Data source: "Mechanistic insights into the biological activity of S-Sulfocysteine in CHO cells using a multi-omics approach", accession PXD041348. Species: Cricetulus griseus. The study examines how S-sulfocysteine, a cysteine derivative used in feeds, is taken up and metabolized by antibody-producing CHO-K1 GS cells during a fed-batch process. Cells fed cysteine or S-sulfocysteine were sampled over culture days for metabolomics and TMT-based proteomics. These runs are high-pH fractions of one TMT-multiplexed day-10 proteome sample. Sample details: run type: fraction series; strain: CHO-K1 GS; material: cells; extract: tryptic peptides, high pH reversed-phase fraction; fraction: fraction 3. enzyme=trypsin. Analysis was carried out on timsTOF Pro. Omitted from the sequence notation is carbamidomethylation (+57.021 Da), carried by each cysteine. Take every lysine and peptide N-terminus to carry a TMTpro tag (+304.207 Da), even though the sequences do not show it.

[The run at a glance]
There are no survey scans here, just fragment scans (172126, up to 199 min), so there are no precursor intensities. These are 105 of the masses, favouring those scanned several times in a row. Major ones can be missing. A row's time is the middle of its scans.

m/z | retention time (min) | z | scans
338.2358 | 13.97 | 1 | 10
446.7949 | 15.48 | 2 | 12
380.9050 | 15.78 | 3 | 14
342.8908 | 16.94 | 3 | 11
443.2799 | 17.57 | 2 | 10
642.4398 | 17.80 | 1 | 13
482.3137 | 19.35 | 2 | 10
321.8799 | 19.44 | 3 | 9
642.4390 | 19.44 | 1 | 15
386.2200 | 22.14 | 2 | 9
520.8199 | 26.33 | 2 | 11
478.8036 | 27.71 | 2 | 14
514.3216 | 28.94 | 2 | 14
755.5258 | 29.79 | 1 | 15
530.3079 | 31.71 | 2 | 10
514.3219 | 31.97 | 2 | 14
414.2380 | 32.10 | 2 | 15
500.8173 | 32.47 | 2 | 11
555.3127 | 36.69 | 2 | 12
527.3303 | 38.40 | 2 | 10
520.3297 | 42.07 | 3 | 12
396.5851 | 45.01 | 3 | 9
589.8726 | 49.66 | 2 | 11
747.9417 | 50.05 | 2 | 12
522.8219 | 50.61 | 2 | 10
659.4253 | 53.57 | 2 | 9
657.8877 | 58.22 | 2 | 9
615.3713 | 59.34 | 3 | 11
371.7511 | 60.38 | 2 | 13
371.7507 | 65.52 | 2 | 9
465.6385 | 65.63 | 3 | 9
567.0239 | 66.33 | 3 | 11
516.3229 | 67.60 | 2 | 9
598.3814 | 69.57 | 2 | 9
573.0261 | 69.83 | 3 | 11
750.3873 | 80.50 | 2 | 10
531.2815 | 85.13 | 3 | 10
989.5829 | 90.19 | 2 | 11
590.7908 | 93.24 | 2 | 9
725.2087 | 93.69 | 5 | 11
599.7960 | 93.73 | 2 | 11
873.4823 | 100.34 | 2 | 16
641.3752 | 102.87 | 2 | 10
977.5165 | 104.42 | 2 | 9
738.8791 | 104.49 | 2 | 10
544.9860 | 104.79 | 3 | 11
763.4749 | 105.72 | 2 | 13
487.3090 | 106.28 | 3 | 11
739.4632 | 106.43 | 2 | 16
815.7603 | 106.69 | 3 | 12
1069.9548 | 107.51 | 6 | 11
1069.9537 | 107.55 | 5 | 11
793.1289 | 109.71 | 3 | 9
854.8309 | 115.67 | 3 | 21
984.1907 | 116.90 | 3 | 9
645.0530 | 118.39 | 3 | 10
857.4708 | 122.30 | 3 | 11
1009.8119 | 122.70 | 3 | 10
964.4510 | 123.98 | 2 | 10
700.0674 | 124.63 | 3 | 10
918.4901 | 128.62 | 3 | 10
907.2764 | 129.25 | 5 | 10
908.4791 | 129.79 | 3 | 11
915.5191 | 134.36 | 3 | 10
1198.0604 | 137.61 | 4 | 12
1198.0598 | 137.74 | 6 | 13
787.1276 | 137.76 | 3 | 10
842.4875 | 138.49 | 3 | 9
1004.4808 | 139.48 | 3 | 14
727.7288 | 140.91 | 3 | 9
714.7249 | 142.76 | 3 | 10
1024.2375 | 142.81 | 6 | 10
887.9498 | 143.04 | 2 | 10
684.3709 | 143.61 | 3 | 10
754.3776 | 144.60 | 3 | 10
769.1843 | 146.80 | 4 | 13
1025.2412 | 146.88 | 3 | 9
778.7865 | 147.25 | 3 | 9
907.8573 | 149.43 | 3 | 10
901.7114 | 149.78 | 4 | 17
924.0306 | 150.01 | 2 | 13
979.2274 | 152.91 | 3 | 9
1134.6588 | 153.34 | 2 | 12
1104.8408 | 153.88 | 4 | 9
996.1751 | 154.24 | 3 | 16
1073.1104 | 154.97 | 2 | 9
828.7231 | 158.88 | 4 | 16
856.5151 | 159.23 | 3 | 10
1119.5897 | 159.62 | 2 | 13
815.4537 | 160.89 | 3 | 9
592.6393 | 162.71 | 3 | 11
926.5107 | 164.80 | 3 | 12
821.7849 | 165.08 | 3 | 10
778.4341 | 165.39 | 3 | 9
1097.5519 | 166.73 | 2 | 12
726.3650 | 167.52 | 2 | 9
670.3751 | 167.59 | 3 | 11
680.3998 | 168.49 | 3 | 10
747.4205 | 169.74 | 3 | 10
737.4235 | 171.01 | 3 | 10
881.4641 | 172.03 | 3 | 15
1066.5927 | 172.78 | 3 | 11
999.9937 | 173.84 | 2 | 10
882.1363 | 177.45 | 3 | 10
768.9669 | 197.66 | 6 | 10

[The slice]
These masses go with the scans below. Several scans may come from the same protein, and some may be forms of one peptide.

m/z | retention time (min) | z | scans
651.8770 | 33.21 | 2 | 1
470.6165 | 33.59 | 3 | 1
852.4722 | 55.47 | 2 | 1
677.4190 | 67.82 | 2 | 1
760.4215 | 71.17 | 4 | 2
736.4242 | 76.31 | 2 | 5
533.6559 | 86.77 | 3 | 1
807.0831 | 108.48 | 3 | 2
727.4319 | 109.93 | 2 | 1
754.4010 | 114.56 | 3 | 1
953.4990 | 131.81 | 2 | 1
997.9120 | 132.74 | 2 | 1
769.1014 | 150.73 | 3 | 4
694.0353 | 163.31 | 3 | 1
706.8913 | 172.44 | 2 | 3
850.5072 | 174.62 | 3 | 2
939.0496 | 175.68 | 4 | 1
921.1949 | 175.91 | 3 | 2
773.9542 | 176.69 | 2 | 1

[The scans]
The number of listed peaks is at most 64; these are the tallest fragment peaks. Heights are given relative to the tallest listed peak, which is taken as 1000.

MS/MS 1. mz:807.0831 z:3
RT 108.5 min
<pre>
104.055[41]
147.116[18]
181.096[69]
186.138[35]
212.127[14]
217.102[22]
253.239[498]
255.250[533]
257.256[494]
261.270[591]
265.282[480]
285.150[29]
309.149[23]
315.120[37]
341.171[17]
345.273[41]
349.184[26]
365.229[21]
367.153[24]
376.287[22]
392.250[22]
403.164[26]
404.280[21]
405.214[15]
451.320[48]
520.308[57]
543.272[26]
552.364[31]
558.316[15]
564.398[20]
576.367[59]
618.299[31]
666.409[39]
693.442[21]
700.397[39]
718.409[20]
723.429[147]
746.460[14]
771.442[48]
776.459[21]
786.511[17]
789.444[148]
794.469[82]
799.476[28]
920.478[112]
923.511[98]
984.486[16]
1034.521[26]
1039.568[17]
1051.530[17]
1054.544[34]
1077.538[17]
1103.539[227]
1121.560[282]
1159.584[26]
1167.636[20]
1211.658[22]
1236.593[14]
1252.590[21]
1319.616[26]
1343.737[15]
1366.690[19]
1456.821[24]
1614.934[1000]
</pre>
Leading candidate: SQPTAMNSMIMEAGNTK
Confidence: 99%
Source protein: Pleiotropic regulator 1 (Plrg1, A0A8C2M149)
Annotated peaks: 104.055 = Imm-M; 392.250 = b1; 451.320 = y1; 520.308 = b2; 552.364 = y2; 666.409 = y3; 700.397 = b4-H2O; 718.409 = b4; 723.429 = y4; 771.442 = b5-H2O; 776.459 = y5-H2O; 789.444 = b5; 794.469 = y5; 920.478 = b6; 923.511 = y6; 1034.521 = b7; 1054.544 = y7; 1103.539 = b8-H2O; 1121.560 = b8; 1167.636 = y8; 1252.590 = b9

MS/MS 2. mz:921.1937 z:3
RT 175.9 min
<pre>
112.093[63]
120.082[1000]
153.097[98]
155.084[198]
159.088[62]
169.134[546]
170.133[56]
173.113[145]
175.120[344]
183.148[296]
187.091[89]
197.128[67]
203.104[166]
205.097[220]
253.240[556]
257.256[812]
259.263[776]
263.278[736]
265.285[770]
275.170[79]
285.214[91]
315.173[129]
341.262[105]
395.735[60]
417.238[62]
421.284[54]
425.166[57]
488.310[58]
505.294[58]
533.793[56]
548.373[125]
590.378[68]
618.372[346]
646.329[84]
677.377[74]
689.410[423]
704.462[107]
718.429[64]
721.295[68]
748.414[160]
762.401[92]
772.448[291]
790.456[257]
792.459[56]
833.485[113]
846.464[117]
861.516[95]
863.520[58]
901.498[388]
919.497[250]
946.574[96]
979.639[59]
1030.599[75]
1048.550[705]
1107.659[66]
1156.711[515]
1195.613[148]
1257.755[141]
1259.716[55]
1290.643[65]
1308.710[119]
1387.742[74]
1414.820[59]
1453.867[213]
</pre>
Leading candidate: AELATEEFLPVTPILEGFVILR
Confidence: 99%
Source protein: 26S proteasome non-ATPase regulatory subunit 2 (Psmd2, A0A061IBI6)
Annotated peaks: 120.082 = Imm-F; 169.134 = PV-CO internal; 175.120 = y1; 197.128 = PV internal; 205.097 = GF internal; 505.294 = b2; 590.378 = a3; 618.372 = b3; 689.410 = b4; 718.429 = y13-H2O^2; 772.448 = b5-H2O; 790.456 = b5; 833.485 = y7; 901.498 = b6-H2O; 919.497 = b6; 946.574 = y8; 1048.550 = b7; 1156.711 = y10; 1195.613 = b8; 1257.755 = y11; 1308.710 = b9; 1387.742 = b10-H2O; 1453.867 = y13

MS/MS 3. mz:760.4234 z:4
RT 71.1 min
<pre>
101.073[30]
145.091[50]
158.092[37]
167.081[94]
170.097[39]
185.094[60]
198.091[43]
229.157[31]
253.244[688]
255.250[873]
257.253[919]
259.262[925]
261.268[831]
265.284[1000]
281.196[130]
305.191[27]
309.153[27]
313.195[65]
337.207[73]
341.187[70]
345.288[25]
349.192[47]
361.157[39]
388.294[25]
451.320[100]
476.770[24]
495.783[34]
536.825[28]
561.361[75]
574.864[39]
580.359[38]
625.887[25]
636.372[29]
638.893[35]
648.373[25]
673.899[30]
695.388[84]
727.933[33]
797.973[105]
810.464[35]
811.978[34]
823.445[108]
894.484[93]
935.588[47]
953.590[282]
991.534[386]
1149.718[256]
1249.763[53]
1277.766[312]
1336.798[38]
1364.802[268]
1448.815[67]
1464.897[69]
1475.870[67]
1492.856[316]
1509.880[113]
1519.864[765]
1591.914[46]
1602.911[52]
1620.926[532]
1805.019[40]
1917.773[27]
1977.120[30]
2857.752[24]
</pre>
Leading candidate: DKTPVQSQQPSATAPAGADEK
Confidence: 99%
Source protein: 26S proteasome non-ATPase regulatory subunit 2 (Psmd2, A0A061IBI6)
Annotated peaks: 451.320 = y1; 580.359 = y2; 673.899 = b7-H2O^2; 695.388 = y3; 823.445 = y5; 894.484 = y6; 935.588 = b3-H2O; 953.590 = b3; 991.534 = y7; 1149.718 = b5; 1277.766 = b6; 1336.798 = a7; 1364.802 = b7; 1492.856 = b8; 1602.911 = b9-H2O; 1620.926 = b9; 1805.019 = b11

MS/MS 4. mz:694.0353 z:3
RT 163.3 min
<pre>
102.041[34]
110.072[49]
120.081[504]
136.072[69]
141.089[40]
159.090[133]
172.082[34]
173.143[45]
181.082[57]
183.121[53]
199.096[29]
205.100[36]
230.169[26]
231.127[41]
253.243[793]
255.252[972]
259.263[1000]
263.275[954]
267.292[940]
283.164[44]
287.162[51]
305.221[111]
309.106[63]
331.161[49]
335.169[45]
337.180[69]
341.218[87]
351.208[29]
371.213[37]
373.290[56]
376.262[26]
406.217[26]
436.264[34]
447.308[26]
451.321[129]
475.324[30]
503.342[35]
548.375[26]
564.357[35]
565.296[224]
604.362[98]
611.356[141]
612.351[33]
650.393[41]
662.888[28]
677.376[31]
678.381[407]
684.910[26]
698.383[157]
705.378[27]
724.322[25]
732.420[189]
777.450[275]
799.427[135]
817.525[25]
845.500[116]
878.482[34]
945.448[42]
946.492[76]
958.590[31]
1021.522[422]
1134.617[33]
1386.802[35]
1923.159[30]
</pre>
Leading candidate: MELVEDIFTSCK
Confidence: 99%
Source protein: 26S proteasome non-ATPase regulatory subunit 2 (Psmd2, A0A061IBI6)
Annotated peaks: 120.081 = Imm-F; 451.321 = y1; 565.296 = b2; 611.356 = y2; 650.393 = a3; 678.381 = b3; 698.383 = y3; 777.450 = b4; 799.427 = y4; 946.492 = y5; 1021.522 = b6; 1134.617 = b7

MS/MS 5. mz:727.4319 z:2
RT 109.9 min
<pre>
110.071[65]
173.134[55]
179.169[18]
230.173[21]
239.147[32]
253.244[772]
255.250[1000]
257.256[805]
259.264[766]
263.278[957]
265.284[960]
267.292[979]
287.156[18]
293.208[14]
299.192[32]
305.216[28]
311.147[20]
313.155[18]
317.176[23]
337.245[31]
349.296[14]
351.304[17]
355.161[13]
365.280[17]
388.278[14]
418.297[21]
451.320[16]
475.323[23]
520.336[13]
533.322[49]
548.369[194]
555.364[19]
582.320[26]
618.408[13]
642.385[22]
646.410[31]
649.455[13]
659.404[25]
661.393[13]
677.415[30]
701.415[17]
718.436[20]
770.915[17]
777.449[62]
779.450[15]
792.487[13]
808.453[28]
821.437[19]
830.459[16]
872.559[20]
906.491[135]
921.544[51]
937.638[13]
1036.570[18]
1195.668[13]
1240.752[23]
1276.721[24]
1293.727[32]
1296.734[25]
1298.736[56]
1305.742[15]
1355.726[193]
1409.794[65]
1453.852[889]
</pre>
Leading candidate: LDIMEPK
Confidence: 85%
Source protein: 26S proteasome non-ATPase regulatory subunit 2 (Psmd2, A0A061IBI6)
Annotated peaks: 305.216 = tag ion; 418.297 = b1; 451.320 = y1; 533.322 = b2; 548.369 = y2; 618.408 = a3; 646.410 = b3; 659.404 = y3-H2O; 677.415 = y3; 718.436 = prec-H2O^2; 777.449 = b4; 808.453 = y4; 906.491 = b5; 921.544 = y5; 1036.570 = y6; 1453.852 = prec

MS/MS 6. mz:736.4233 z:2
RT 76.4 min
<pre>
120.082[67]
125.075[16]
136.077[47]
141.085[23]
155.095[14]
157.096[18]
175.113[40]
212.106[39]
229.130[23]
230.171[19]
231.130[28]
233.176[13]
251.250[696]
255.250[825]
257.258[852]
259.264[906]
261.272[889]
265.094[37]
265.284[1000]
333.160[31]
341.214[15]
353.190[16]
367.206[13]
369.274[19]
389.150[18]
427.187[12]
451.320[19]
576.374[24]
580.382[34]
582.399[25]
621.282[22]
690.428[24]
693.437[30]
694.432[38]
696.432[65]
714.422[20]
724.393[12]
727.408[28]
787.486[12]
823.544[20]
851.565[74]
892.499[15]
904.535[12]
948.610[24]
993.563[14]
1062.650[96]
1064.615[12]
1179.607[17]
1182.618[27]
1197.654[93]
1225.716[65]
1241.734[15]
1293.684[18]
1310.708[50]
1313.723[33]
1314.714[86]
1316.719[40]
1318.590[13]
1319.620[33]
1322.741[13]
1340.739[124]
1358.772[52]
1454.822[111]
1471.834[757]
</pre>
Leading candidate: KNPNYDL
Confidence: 90%
Source protein: 26S proteasome non-ATPase regulatory subunit 2 (Psmd2, A0A061IBI6)
Annotated peaks: 136.077 = Imm-Y; 621.282 = y5; 948.610 = b3; 1062.650 = b4; 1225.716 = b5; 1322.741 = b6-H2O; 1340.739 = b6; 1471.834 = prec

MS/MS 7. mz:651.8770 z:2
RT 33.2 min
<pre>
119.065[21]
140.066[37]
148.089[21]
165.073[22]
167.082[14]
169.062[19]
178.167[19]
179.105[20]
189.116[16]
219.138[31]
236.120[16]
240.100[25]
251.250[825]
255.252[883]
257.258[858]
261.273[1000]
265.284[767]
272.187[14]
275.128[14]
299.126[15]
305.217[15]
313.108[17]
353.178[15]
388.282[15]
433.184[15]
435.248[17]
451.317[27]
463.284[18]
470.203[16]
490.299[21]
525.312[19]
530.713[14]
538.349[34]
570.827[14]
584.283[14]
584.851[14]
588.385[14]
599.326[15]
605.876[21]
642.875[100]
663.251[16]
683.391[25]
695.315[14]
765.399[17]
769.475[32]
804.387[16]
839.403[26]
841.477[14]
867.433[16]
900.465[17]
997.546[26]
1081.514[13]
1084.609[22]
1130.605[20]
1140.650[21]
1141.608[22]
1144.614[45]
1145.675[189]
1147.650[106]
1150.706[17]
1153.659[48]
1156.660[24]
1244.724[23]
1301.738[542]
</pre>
Leading candidate: no peptide assigned

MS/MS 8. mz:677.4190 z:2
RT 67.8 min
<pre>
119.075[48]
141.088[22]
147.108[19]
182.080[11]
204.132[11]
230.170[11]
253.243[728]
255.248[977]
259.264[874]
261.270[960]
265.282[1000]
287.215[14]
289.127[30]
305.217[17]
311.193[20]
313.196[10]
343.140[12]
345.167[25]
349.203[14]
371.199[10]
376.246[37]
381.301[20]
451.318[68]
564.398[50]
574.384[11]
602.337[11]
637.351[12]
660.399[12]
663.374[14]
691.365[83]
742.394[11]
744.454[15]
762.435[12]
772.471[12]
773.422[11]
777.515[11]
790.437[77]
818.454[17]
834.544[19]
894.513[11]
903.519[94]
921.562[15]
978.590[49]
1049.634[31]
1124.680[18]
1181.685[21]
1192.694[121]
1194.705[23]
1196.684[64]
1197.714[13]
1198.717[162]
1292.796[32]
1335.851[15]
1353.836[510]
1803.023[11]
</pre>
Leading candidate: AGSGNVLK
Confidence: 90%
Source protein: 26S proteasome non-ATPase regulatory subunit 2 (Psmd2, A0A061IBI6)
Annotated peaks: 376.246 = b1; 451.318 = y1; 564.398 = y2; 663.374 = a5; 691.365 = b5; 762.435 = a6; 773.422 = b6-NH3; 777.515 = y4; 790.437 = b6; 834.544 = y5; 903.519 = b7; 921.562 = y6; 978.590 = y7; 1353.836 = prec

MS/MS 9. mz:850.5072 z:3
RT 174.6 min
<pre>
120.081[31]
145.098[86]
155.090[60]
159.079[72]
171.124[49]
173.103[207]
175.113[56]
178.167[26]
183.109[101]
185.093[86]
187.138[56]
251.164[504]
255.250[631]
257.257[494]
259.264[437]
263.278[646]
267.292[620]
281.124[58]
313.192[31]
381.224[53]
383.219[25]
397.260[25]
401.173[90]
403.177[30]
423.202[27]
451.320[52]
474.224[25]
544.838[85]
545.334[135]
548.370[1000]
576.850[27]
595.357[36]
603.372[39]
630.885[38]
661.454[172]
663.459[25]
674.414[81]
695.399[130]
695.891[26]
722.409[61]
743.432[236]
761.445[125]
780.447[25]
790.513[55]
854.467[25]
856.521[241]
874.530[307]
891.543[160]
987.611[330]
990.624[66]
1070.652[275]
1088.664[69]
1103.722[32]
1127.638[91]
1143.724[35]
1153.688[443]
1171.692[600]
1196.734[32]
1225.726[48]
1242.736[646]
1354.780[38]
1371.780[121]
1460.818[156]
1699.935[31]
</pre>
Leading candidate: AAGVASLLTTAEAVVTEIPK
Confidence: 99%
Source protein: 60 kDa heat shock protein, mitochondrial (HSPD1, P18687)
Annotated peaks: 451.320 = y1; 548.370 = y2; 603.372 = b4; 661.454 = y3; 674.414 = b5; 743.432 = b6-H2O; 761.445 = b6; 856.521 = b7-H2O; 874.530 = b7; 891.543 = y5; 987.611 = b8; 1070.652 = b9-H2O; 1088.664 = b9; 1171.692 = b10-H2O; 1242.736 = b11-H2O; 1371.780 = b12-H2O; 1460.818 = b13

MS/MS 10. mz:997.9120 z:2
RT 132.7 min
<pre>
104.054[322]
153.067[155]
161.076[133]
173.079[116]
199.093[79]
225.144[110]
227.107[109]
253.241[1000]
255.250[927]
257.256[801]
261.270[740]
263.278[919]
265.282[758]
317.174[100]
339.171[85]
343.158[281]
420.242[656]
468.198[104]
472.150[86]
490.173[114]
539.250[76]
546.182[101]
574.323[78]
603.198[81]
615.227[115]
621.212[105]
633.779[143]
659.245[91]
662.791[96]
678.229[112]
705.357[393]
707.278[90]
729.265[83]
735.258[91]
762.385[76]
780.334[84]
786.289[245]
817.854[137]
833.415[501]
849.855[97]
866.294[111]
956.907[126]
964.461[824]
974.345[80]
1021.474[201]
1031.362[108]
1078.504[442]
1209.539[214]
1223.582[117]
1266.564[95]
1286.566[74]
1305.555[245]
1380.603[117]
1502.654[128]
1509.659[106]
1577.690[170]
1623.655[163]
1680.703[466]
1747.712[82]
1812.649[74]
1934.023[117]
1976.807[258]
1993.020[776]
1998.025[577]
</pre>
Leading candidate: DPGMGAMGGMGGGM[Oxidation]GGGMF
Confidence: 90%
Other contenders: DPGMGAMGGMGGGMGGGM[Oxidation]F [10%]
Source protein: 60 kDa heat shock protein, mitochondrial (HSPD1, P18687)
Annotated peaks (best match): 104.054 = Imm-M; 420.242 = b1; 468.198 = y5; 574.323 = b3; 615.227 = y6; 705.357 = b4; 729.265 = y8; 762.385 = b5; 786.289 = y9; 833.415 = b6; 964.461 = b7; 974.345 = y11; 1021.474 = b8; 1031.362 = y12; 1078.504 = b9; 1209.539 = b10; 1266.564 = b11; 1305.555 = b12-H2O; 1380.603 = b13; 1577.690 = b16-CH4SO; 1623.655 = b16-H2O; 1680.703 = b17-H2O

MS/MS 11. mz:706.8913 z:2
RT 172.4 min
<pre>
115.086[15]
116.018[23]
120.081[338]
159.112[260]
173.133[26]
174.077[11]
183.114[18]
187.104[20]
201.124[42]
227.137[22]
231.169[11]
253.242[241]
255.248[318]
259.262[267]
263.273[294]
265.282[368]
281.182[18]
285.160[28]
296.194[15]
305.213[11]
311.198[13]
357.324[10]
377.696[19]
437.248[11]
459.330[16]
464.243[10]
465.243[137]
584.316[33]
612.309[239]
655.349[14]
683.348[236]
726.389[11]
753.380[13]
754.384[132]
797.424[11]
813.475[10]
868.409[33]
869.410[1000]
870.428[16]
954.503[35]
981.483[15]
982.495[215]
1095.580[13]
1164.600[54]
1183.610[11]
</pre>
Leading candidate: CFAADIISVL
Confidence: 99%
Source protein: 26S proteasome non-ATPase regulatory subunit 2 (Psmd2, A0A061IBI6)
Annotated peaks: 120.081 = Imm-F; 183.114 = IS-H2O internal; 201.124 = IS internal; 231.169 = y2; 305.213 = tag ion; 437.248 = a1; 465.243 = b1; 584.316 = a2; 612.309 = b2; 655.349 = a3; 683.348 = b3; 726.389 = a4; 754.384 = b4; 869.410 = b5; 954.503 = a6; 982.495 = b6; 1095.580 = b7; 1164.600 = b8-H2O

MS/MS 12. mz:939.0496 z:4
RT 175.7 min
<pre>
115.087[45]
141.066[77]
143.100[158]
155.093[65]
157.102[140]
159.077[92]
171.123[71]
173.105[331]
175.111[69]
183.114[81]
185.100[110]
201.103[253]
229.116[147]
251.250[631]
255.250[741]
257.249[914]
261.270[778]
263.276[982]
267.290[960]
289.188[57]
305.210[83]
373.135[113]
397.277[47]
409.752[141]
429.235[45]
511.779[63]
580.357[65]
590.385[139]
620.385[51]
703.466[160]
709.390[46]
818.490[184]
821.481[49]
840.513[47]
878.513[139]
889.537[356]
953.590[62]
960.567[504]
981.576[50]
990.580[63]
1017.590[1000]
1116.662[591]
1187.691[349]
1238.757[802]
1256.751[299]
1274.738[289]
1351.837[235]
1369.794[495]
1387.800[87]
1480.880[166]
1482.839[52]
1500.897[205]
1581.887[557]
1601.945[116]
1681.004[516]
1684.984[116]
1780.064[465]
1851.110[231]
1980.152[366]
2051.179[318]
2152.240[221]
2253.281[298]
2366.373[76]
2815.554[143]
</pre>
Leading candidate: TALLDAAGVASLLTTAEAVVTEIPKEEK
Confidence: 99%
Source protein: 60 kDa heat shock protein, mitochondrial (HSPD1, P18687)
Annotated peaks: 141.066 = AS-H2O internal; 159.077 = AS internal; 229.116 = LD internal; 429.235 = VVTE internal; 580.357 = y2; 590.385 = b3; 703.466 = b4; 818.490 = b5; 889.537 = b6; 960.567 = b7; 981.576 = y12-H2O^2; 990.580 = y12^2; 1017.590 = b8; 1116.662 = b9; 1187.691 = b10; 1238.757 = y5; 1274.738 = b11; 1351.837 = y6; 1369.794 = b12-H2O; 1387.800 = b12; 1480.880 = y7; 1500.897 = b13; 1601.945 = b14; 1681.004 = y9; 1684.984 = b15-H2O; 1780.064 = y10; 1851.110 = y11; 1980.152 = y12; 2051.179 = y13; 2152.240 = y14; 2253.281 = y15; 2366.373 = y16

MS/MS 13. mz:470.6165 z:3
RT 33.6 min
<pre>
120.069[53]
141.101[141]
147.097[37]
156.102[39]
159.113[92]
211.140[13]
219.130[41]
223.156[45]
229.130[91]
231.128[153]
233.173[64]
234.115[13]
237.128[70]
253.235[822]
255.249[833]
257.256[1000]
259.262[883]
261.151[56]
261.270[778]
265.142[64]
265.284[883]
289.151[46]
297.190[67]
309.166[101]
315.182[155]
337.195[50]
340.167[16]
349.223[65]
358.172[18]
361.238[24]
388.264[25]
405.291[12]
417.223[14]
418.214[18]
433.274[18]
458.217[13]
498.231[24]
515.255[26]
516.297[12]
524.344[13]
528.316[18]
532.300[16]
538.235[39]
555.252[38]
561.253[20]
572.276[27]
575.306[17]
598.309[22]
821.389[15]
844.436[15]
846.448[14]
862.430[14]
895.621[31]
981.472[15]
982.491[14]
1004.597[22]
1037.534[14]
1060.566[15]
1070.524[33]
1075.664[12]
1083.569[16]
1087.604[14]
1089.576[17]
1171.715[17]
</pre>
Leading candidate: no confident match

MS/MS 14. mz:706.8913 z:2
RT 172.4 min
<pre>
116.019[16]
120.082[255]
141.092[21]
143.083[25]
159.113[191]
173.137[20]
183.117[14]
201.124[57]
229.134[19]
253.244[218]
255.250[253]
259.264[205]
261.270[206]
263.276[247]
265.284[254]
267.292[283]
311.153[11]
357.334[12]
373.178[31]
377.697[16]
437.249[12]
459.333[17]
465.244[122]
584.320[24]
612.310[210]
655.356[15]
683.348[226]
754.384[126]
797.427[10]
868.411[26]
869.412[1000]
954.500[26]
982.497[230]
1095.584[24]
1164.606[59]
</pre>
Same precursor as scan 11 and at about the same time. Shared peaks include that scan's b1, b2, b3, b4, b5, b6 and b7.
Leading candidate: CFAADIISVL
Confidence: 99%
Source protein: 26S proteasome non-ATPase regulatory subunit 2 (Psmd2, A0A061IBI6)
Annotated peaks: 120.082 = Imm-F; 201.124 = IS internal; 437.249 = a1; 465.244 = b1; 584.320 = a2; 612.310 = b2; 655.356 = a3; 683.348 = b3; 754.384 = b4; 869.412 = b5; 954.500 = a6; 982.497 = b6; 1095.584 = b7; 1164.606 = b8-H2O

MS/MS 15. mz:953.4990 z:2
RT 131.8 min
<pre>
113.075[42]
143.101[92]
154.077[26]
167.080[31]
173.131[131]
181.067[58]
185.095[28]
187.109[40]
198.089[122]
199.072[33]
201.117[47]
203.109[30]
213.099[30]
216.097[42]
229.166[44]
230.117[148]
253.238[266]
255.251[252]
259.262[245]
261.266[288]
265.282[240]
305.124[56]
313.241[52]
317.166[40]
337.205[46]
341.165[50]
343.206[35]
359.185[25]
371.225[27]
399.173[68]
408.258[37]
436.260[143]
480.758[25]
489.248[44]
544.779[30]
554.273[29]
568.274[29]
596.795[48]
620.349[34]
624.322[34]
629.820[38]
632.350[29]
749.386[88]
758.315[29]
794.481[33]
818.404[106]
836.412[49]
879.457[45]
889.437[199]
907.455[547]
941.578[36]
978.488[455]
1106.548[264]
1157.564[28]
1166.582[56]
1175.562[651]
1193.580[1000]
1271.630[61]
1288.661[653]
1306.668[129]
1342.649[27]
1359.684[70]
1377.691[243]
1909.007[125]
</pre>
Leading candidate: MPSESAAQSLAVSLPN
Confidence: 99%
Source protein: Pleiotropic regulator 1 (Plrg1, A0A8C2M149)
Annotated peaks: 187.109 = VS internal; 198.089 = QS-H2O internal; 216.097 = QS internal; 230.117 = y2; 408.258 = a1; 436.260 = b1; 620.349 = b3; 749.386 = b4; 818.404 = b5-H2O; 836.412 = b5; 879.457 = a6; 889.437 = b6-H2O; 907.455 = b6; 978.488 = b7; 1106.548 = b8; 1175.562 = b9-H2O; 1193.580 = b9; 1288.661 = b10-H2O; 1306.668 = b10; 1359.684 = b11-H2O; 1377.691 = b11

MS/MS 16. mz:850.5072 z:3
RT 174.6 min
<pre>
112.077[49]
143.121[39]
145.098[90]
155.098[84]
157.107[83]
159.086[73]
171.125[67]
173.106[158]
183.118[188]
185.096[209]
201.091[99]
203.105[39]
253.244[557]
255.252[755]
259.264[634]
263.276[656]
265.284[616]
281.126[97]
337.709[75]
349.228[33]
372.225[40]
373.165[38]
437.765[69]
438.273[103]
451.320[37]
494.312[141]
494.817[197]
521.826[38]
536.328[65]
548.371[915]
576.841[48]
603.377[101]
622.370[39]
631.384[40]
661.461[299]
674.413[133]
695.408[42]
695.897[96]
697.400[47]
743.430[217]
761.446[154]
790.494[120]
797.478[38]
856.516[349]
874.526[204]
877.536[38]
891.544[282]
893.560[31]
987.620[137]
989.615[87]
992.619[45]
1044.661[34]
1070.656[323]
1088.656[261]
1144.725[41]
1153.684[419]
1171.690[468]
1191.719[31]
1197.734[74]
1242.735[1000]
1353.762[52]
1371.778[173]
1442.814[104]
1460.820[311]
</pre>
Same precursor as scan 9 and at about the same time. Shared peaks include scan 9's b7, b8, b9, b13, y1, y2, y3 and y5.
Leading candidate: AAGVASLLTTAEAVVTEIPK
Confidence: 99%
Source protein: 60 kDa heat shock protein, mitochondrial (HSPD1, P18687)
Annotated peaks: 437.765 = y5-NH3^2; 451.320 = y1; 548.371 = y2; 603.377 = b4; 661.461 = y3; 674.413 = b5; 743.430 = b6-H2O; 761.446 = b6; 790.494 = y4; 856.516 = b7-H2O; 874.526 = b7; 891.544 = y5; 987.620 = b8; 1070.656 = b9-H2O; 1088.656 = b9; 1171.690 = b10-H2O; 1242.735 = b11-H2O; 1371.778 = b12-H2O; 1442.814 = b13-H2O; 1460.820 = b13

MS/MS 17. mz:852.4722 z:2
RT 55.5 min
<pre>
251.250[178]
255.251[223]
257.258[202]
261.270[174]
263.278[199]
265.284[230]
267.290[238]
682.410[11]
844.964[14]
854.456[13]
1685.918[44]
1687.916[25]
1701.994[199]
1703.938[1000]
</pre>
Leading candidate: LSSNGTASSGSK
Confidence: 60%
Source protein: Transmembrane protein 38B (Tmem38b, A0A061IEP9), if the peptide is right
Annotated peaks: 682.410 = y4; 1703.938 = prec

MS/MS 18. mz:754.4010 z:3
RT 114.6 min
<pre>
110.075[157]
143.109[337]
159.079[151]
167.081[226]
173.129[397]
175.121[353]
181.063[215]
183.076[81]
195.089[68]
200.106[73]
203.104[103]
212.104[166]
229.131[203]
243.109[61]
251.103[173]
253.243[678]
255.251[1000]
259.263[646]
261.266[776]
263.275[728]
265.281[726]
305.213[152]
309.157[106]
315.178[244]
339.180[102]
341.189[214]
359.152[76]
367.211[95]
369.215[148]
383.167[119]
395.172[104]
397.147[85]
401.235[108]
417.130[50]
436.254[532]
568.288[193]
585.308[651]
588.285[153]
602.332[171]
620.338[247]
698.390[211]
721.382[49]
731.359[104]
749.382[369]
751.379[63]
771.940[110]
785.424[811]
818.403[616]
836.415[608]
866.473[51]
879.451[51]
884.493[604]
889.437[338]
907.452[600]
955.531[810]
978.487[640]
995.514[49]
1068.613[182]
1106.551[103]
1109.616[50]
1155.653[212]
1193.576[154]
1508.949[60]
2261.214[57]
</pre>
Relative to scan 15, the neutral mass is about 355.20 Da heavier. The peaks in common include scan 15's b1, b3, b4, b5, b6, b7, b8 and b9. Moved by the same mass: scan 15's y2 to 585.308 (y5 here).
Leading candidate: MPSESAAQSLAVSLPNQAR
Confidence: 99%
Source protein: Pleiotropic regulator 1 (Plrg1, A0A8C2M149)
Annotated peaks: 175.121 = y1; 212.104 = PN internal; 229.131 = y2-NH3; 243.109 = NQ internal; 305.213 = tag ion; 341.189 = y6-NH3^2; 436.254 = b1; 568.288 = y5-NH3; 585.308 = y5; 602.332 = b3-H2O; 620.338 = b3; 698.390 = y6; 721.382 = a4; 749.382 = b4; 785.424 = y7; 818.403 = b5-H2O; 836.415 = b5; 879.451 = a6; 884.493 = y8; 889.437 = b6-H2O; 907.452 = b6; 955.531 = y9; 978.487 = b7; 1068.613 = y10; 1106.551 = b8; 1155.653 = y11; 1193.576 = b9

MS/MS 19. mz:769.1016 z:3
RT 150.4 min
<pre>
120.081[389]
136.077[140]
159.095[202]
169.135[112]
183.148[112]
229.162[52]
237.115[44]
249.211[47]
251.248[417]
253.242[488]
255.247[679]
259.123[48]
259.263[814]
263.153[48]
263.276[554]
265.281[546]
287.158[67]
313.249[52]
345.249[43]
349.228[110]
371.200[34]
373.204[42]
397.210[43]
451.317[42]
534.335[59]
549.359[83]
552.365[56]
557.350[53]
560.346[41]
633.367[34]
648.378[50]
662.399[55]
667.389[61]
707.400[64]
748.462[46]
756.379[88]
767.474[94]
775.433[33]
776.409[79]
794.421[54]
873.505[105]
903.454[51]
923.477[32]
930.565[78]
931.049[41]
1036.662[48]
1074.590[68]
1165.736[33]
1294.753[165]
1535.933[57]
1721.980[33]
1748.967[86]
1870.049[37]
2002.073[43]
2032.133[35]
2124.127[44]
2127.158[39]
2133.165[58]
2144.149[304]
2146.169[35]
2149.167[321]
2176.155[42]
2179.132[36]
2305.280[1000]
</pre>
Leading candidate: MLVTFDEELRPLPVSVR
Confidence: 90%
Source protein: 26S proteasome non-ATPase regulatory subunit 2 (Psmd2, A0A061IBI6)
Annotated peaks: 120.081 = Imm-F; 557.350 = y5; 767.474 = y7; 1036.662 = y9; 1294.753 = y11; 1748.967 = b12; 1870.049 = y16; 2032.133 = b15

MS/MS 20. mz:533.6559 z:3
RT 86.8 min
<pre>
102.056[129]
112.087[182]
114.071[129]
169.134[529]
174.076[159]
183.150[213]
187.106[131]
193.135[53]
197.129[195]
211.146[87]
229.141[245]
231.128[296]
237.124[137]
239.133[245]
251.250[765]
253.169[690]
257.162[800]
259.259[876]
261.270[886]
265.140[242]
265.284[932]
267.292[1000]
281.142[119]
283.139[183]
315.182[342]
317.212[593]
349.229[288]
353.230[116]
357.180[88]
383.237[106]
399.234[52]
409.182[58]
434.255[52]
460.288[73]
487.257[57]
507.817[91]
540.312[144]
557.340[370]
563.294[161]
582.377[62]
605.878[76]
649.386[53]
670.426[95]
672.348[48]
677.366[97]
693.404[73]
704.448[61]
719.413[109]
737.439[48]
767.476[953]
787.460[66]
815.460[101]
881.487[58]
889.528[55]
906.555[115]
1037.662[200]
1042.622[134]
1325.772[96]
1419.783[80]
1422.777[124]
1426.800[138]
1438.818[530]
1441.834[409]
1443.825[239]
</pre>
Against scan 19, this peptide measures about 706.34 Da lighter. The peaks in common include scan 19's y5 and y7. Shifted by that mass: scan 19's b12 to 1042.622 (b6 here), b15 to 1325.772 (b9 here).
Leading candidate: EELRPLPVSVR
Confidence: 99%
Source protein: 26S proteasome non-ATPase regulatory subunit 2 (Psmd2, A0A061IBI6)
Annotated peaks: 102.056 = Imm-E; 112.087 = Imm-R-NH3; 257.162 = y2-NH3; 434.255 = b1; 460.288 = y4; 540.312 = y5-NH3; 557.340 = y5; 563.294 = b2; 670.426 = y6; 767.476 = y7; 815.460 = b4-NH3; 906.555 = y8-NH3; 1042.622 = b6; 1325.772 = b9

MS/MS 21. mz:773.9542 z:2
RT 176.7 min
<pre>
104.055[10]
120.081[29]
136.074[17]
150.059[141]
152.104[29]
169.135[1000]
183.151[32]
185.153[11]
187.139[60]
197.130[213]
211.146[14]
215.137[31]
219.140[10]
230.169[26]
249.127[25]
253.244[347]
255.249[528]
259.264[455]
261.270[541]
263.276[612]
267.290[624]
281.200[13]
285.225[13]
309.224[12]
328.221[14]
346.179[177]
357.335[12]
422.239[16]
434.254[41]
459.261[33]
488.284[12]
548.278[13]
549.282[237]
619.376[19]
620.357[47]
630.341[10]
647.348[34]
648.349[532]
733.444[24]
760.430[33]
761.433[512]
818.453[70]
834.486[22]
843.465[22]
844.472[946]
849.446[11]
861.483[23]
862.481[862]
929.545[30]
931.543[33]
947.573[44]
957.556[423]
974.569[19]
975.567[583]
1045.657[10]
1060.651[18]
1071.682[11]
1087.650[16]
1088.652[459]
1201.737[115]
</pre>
Leading candidate: EDVLTLLLPVM
Confidence: 99%
Source protein: 26S proteasome non-ATPase regulatory subunit 2 (Psmd2, A0A061IBI6)
Annotated peaks: 104.055 = Imm-M; 150.059 = y1; 169.135 = PV-CO internal; 197.130 = PV internal; 215.137 = LT internal; 249.127 = y2; 328.221 = LTL internal; 346.179 = y3; 434.254 = b1; 459.261 = y4; 549.282 = b2; 620.357 = a3; 630.341 = b3-H2O; 648.349 = b3; 733.444 = a4; 761.433 = b4; 834.486 = a5; 844.472 = b5-H2O; 862.481 = b5; 947.573 = a6; 957.556 = b6-H2O; 975.567 = b6; 1060.651 = a7; 1088.652 = b7; 1201.737 = b8

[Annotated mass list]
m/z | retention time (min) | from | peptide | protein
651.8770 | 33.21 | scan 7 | unassigned | -
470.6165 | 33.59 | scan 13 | unassigned | -
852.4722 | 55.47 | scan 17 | LSSNGTASSGSK (uncertain) | Tmem38b, if the peptide is right
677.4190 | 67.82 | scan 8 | AGSGNVLK | Psmd2
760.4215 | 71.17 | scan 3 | DKTPVQSQQPSATAPAGADEK | Psmd2
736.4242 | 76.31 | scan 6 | KNPNYDL | Psmd2
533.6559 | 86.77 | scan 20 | EELRPLPVSVR | Psmd2
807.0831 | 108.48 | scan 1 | SQPTAMNSMIMEAGNTK | Plrg1
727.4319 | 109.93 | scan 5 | LDIMEPK | Psmd2
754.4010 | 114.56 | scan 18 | MPSESAAQSLAVSLPNQAR | Plrg1
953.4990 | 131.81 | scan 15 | MPSESAAQSLAVSLPN | Plrg1
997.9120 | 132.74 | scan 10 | DPGMGAMGGMGGGM[Oxidation]GGGMF (site uncertain) | HSPD1
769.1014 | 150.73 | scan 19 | MLVTFDEELRPLPVSVR | Psmd2
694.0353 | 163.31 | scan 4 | MELVEDIFTSCK | Psmd2
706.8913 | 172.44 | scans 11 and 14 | CFAADIISVL | Psmd2
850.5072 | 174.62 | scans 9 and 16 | AAGVASLLTTAEAVVTEIPK | HSPD1
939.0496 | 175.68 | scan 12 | TALLDAAGVASLLTTAEAVVTEIPKEEK | HSPD1
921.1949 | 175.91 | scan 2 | AELATEEFLPVTPILEGFVILR | Psmd2
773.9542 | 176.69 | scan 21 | EDVLTLLLPVM | Psmd2

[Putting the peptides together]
- Scans 1, 15 and 18: 3 peptides of Pleiotropic regulator 1 (Plrg1, A0A8C2M149). These scans cover residues 131-149 and 171-187 of its 528 residues.
- Scans 2, 3, 4, 5, 6, 8, 11, 14, 19, 20 and 21: 10 peptides of 26S proteasome non-ATPase regulatory subunit 2 (Psmd2, A0A061IBI6). These scans cover residues 7-27, 120-129, 275-286, 337-343, 495-505, 601-608, 829-845 and 880-908 of its 908 residues.
- Scans 9, 10, 12 and 16: 3 peptides of 60 kDa heat shock protein, mitochondrial (HSPD1, P18687). These scans cover residues 527-573 of its 573 residues.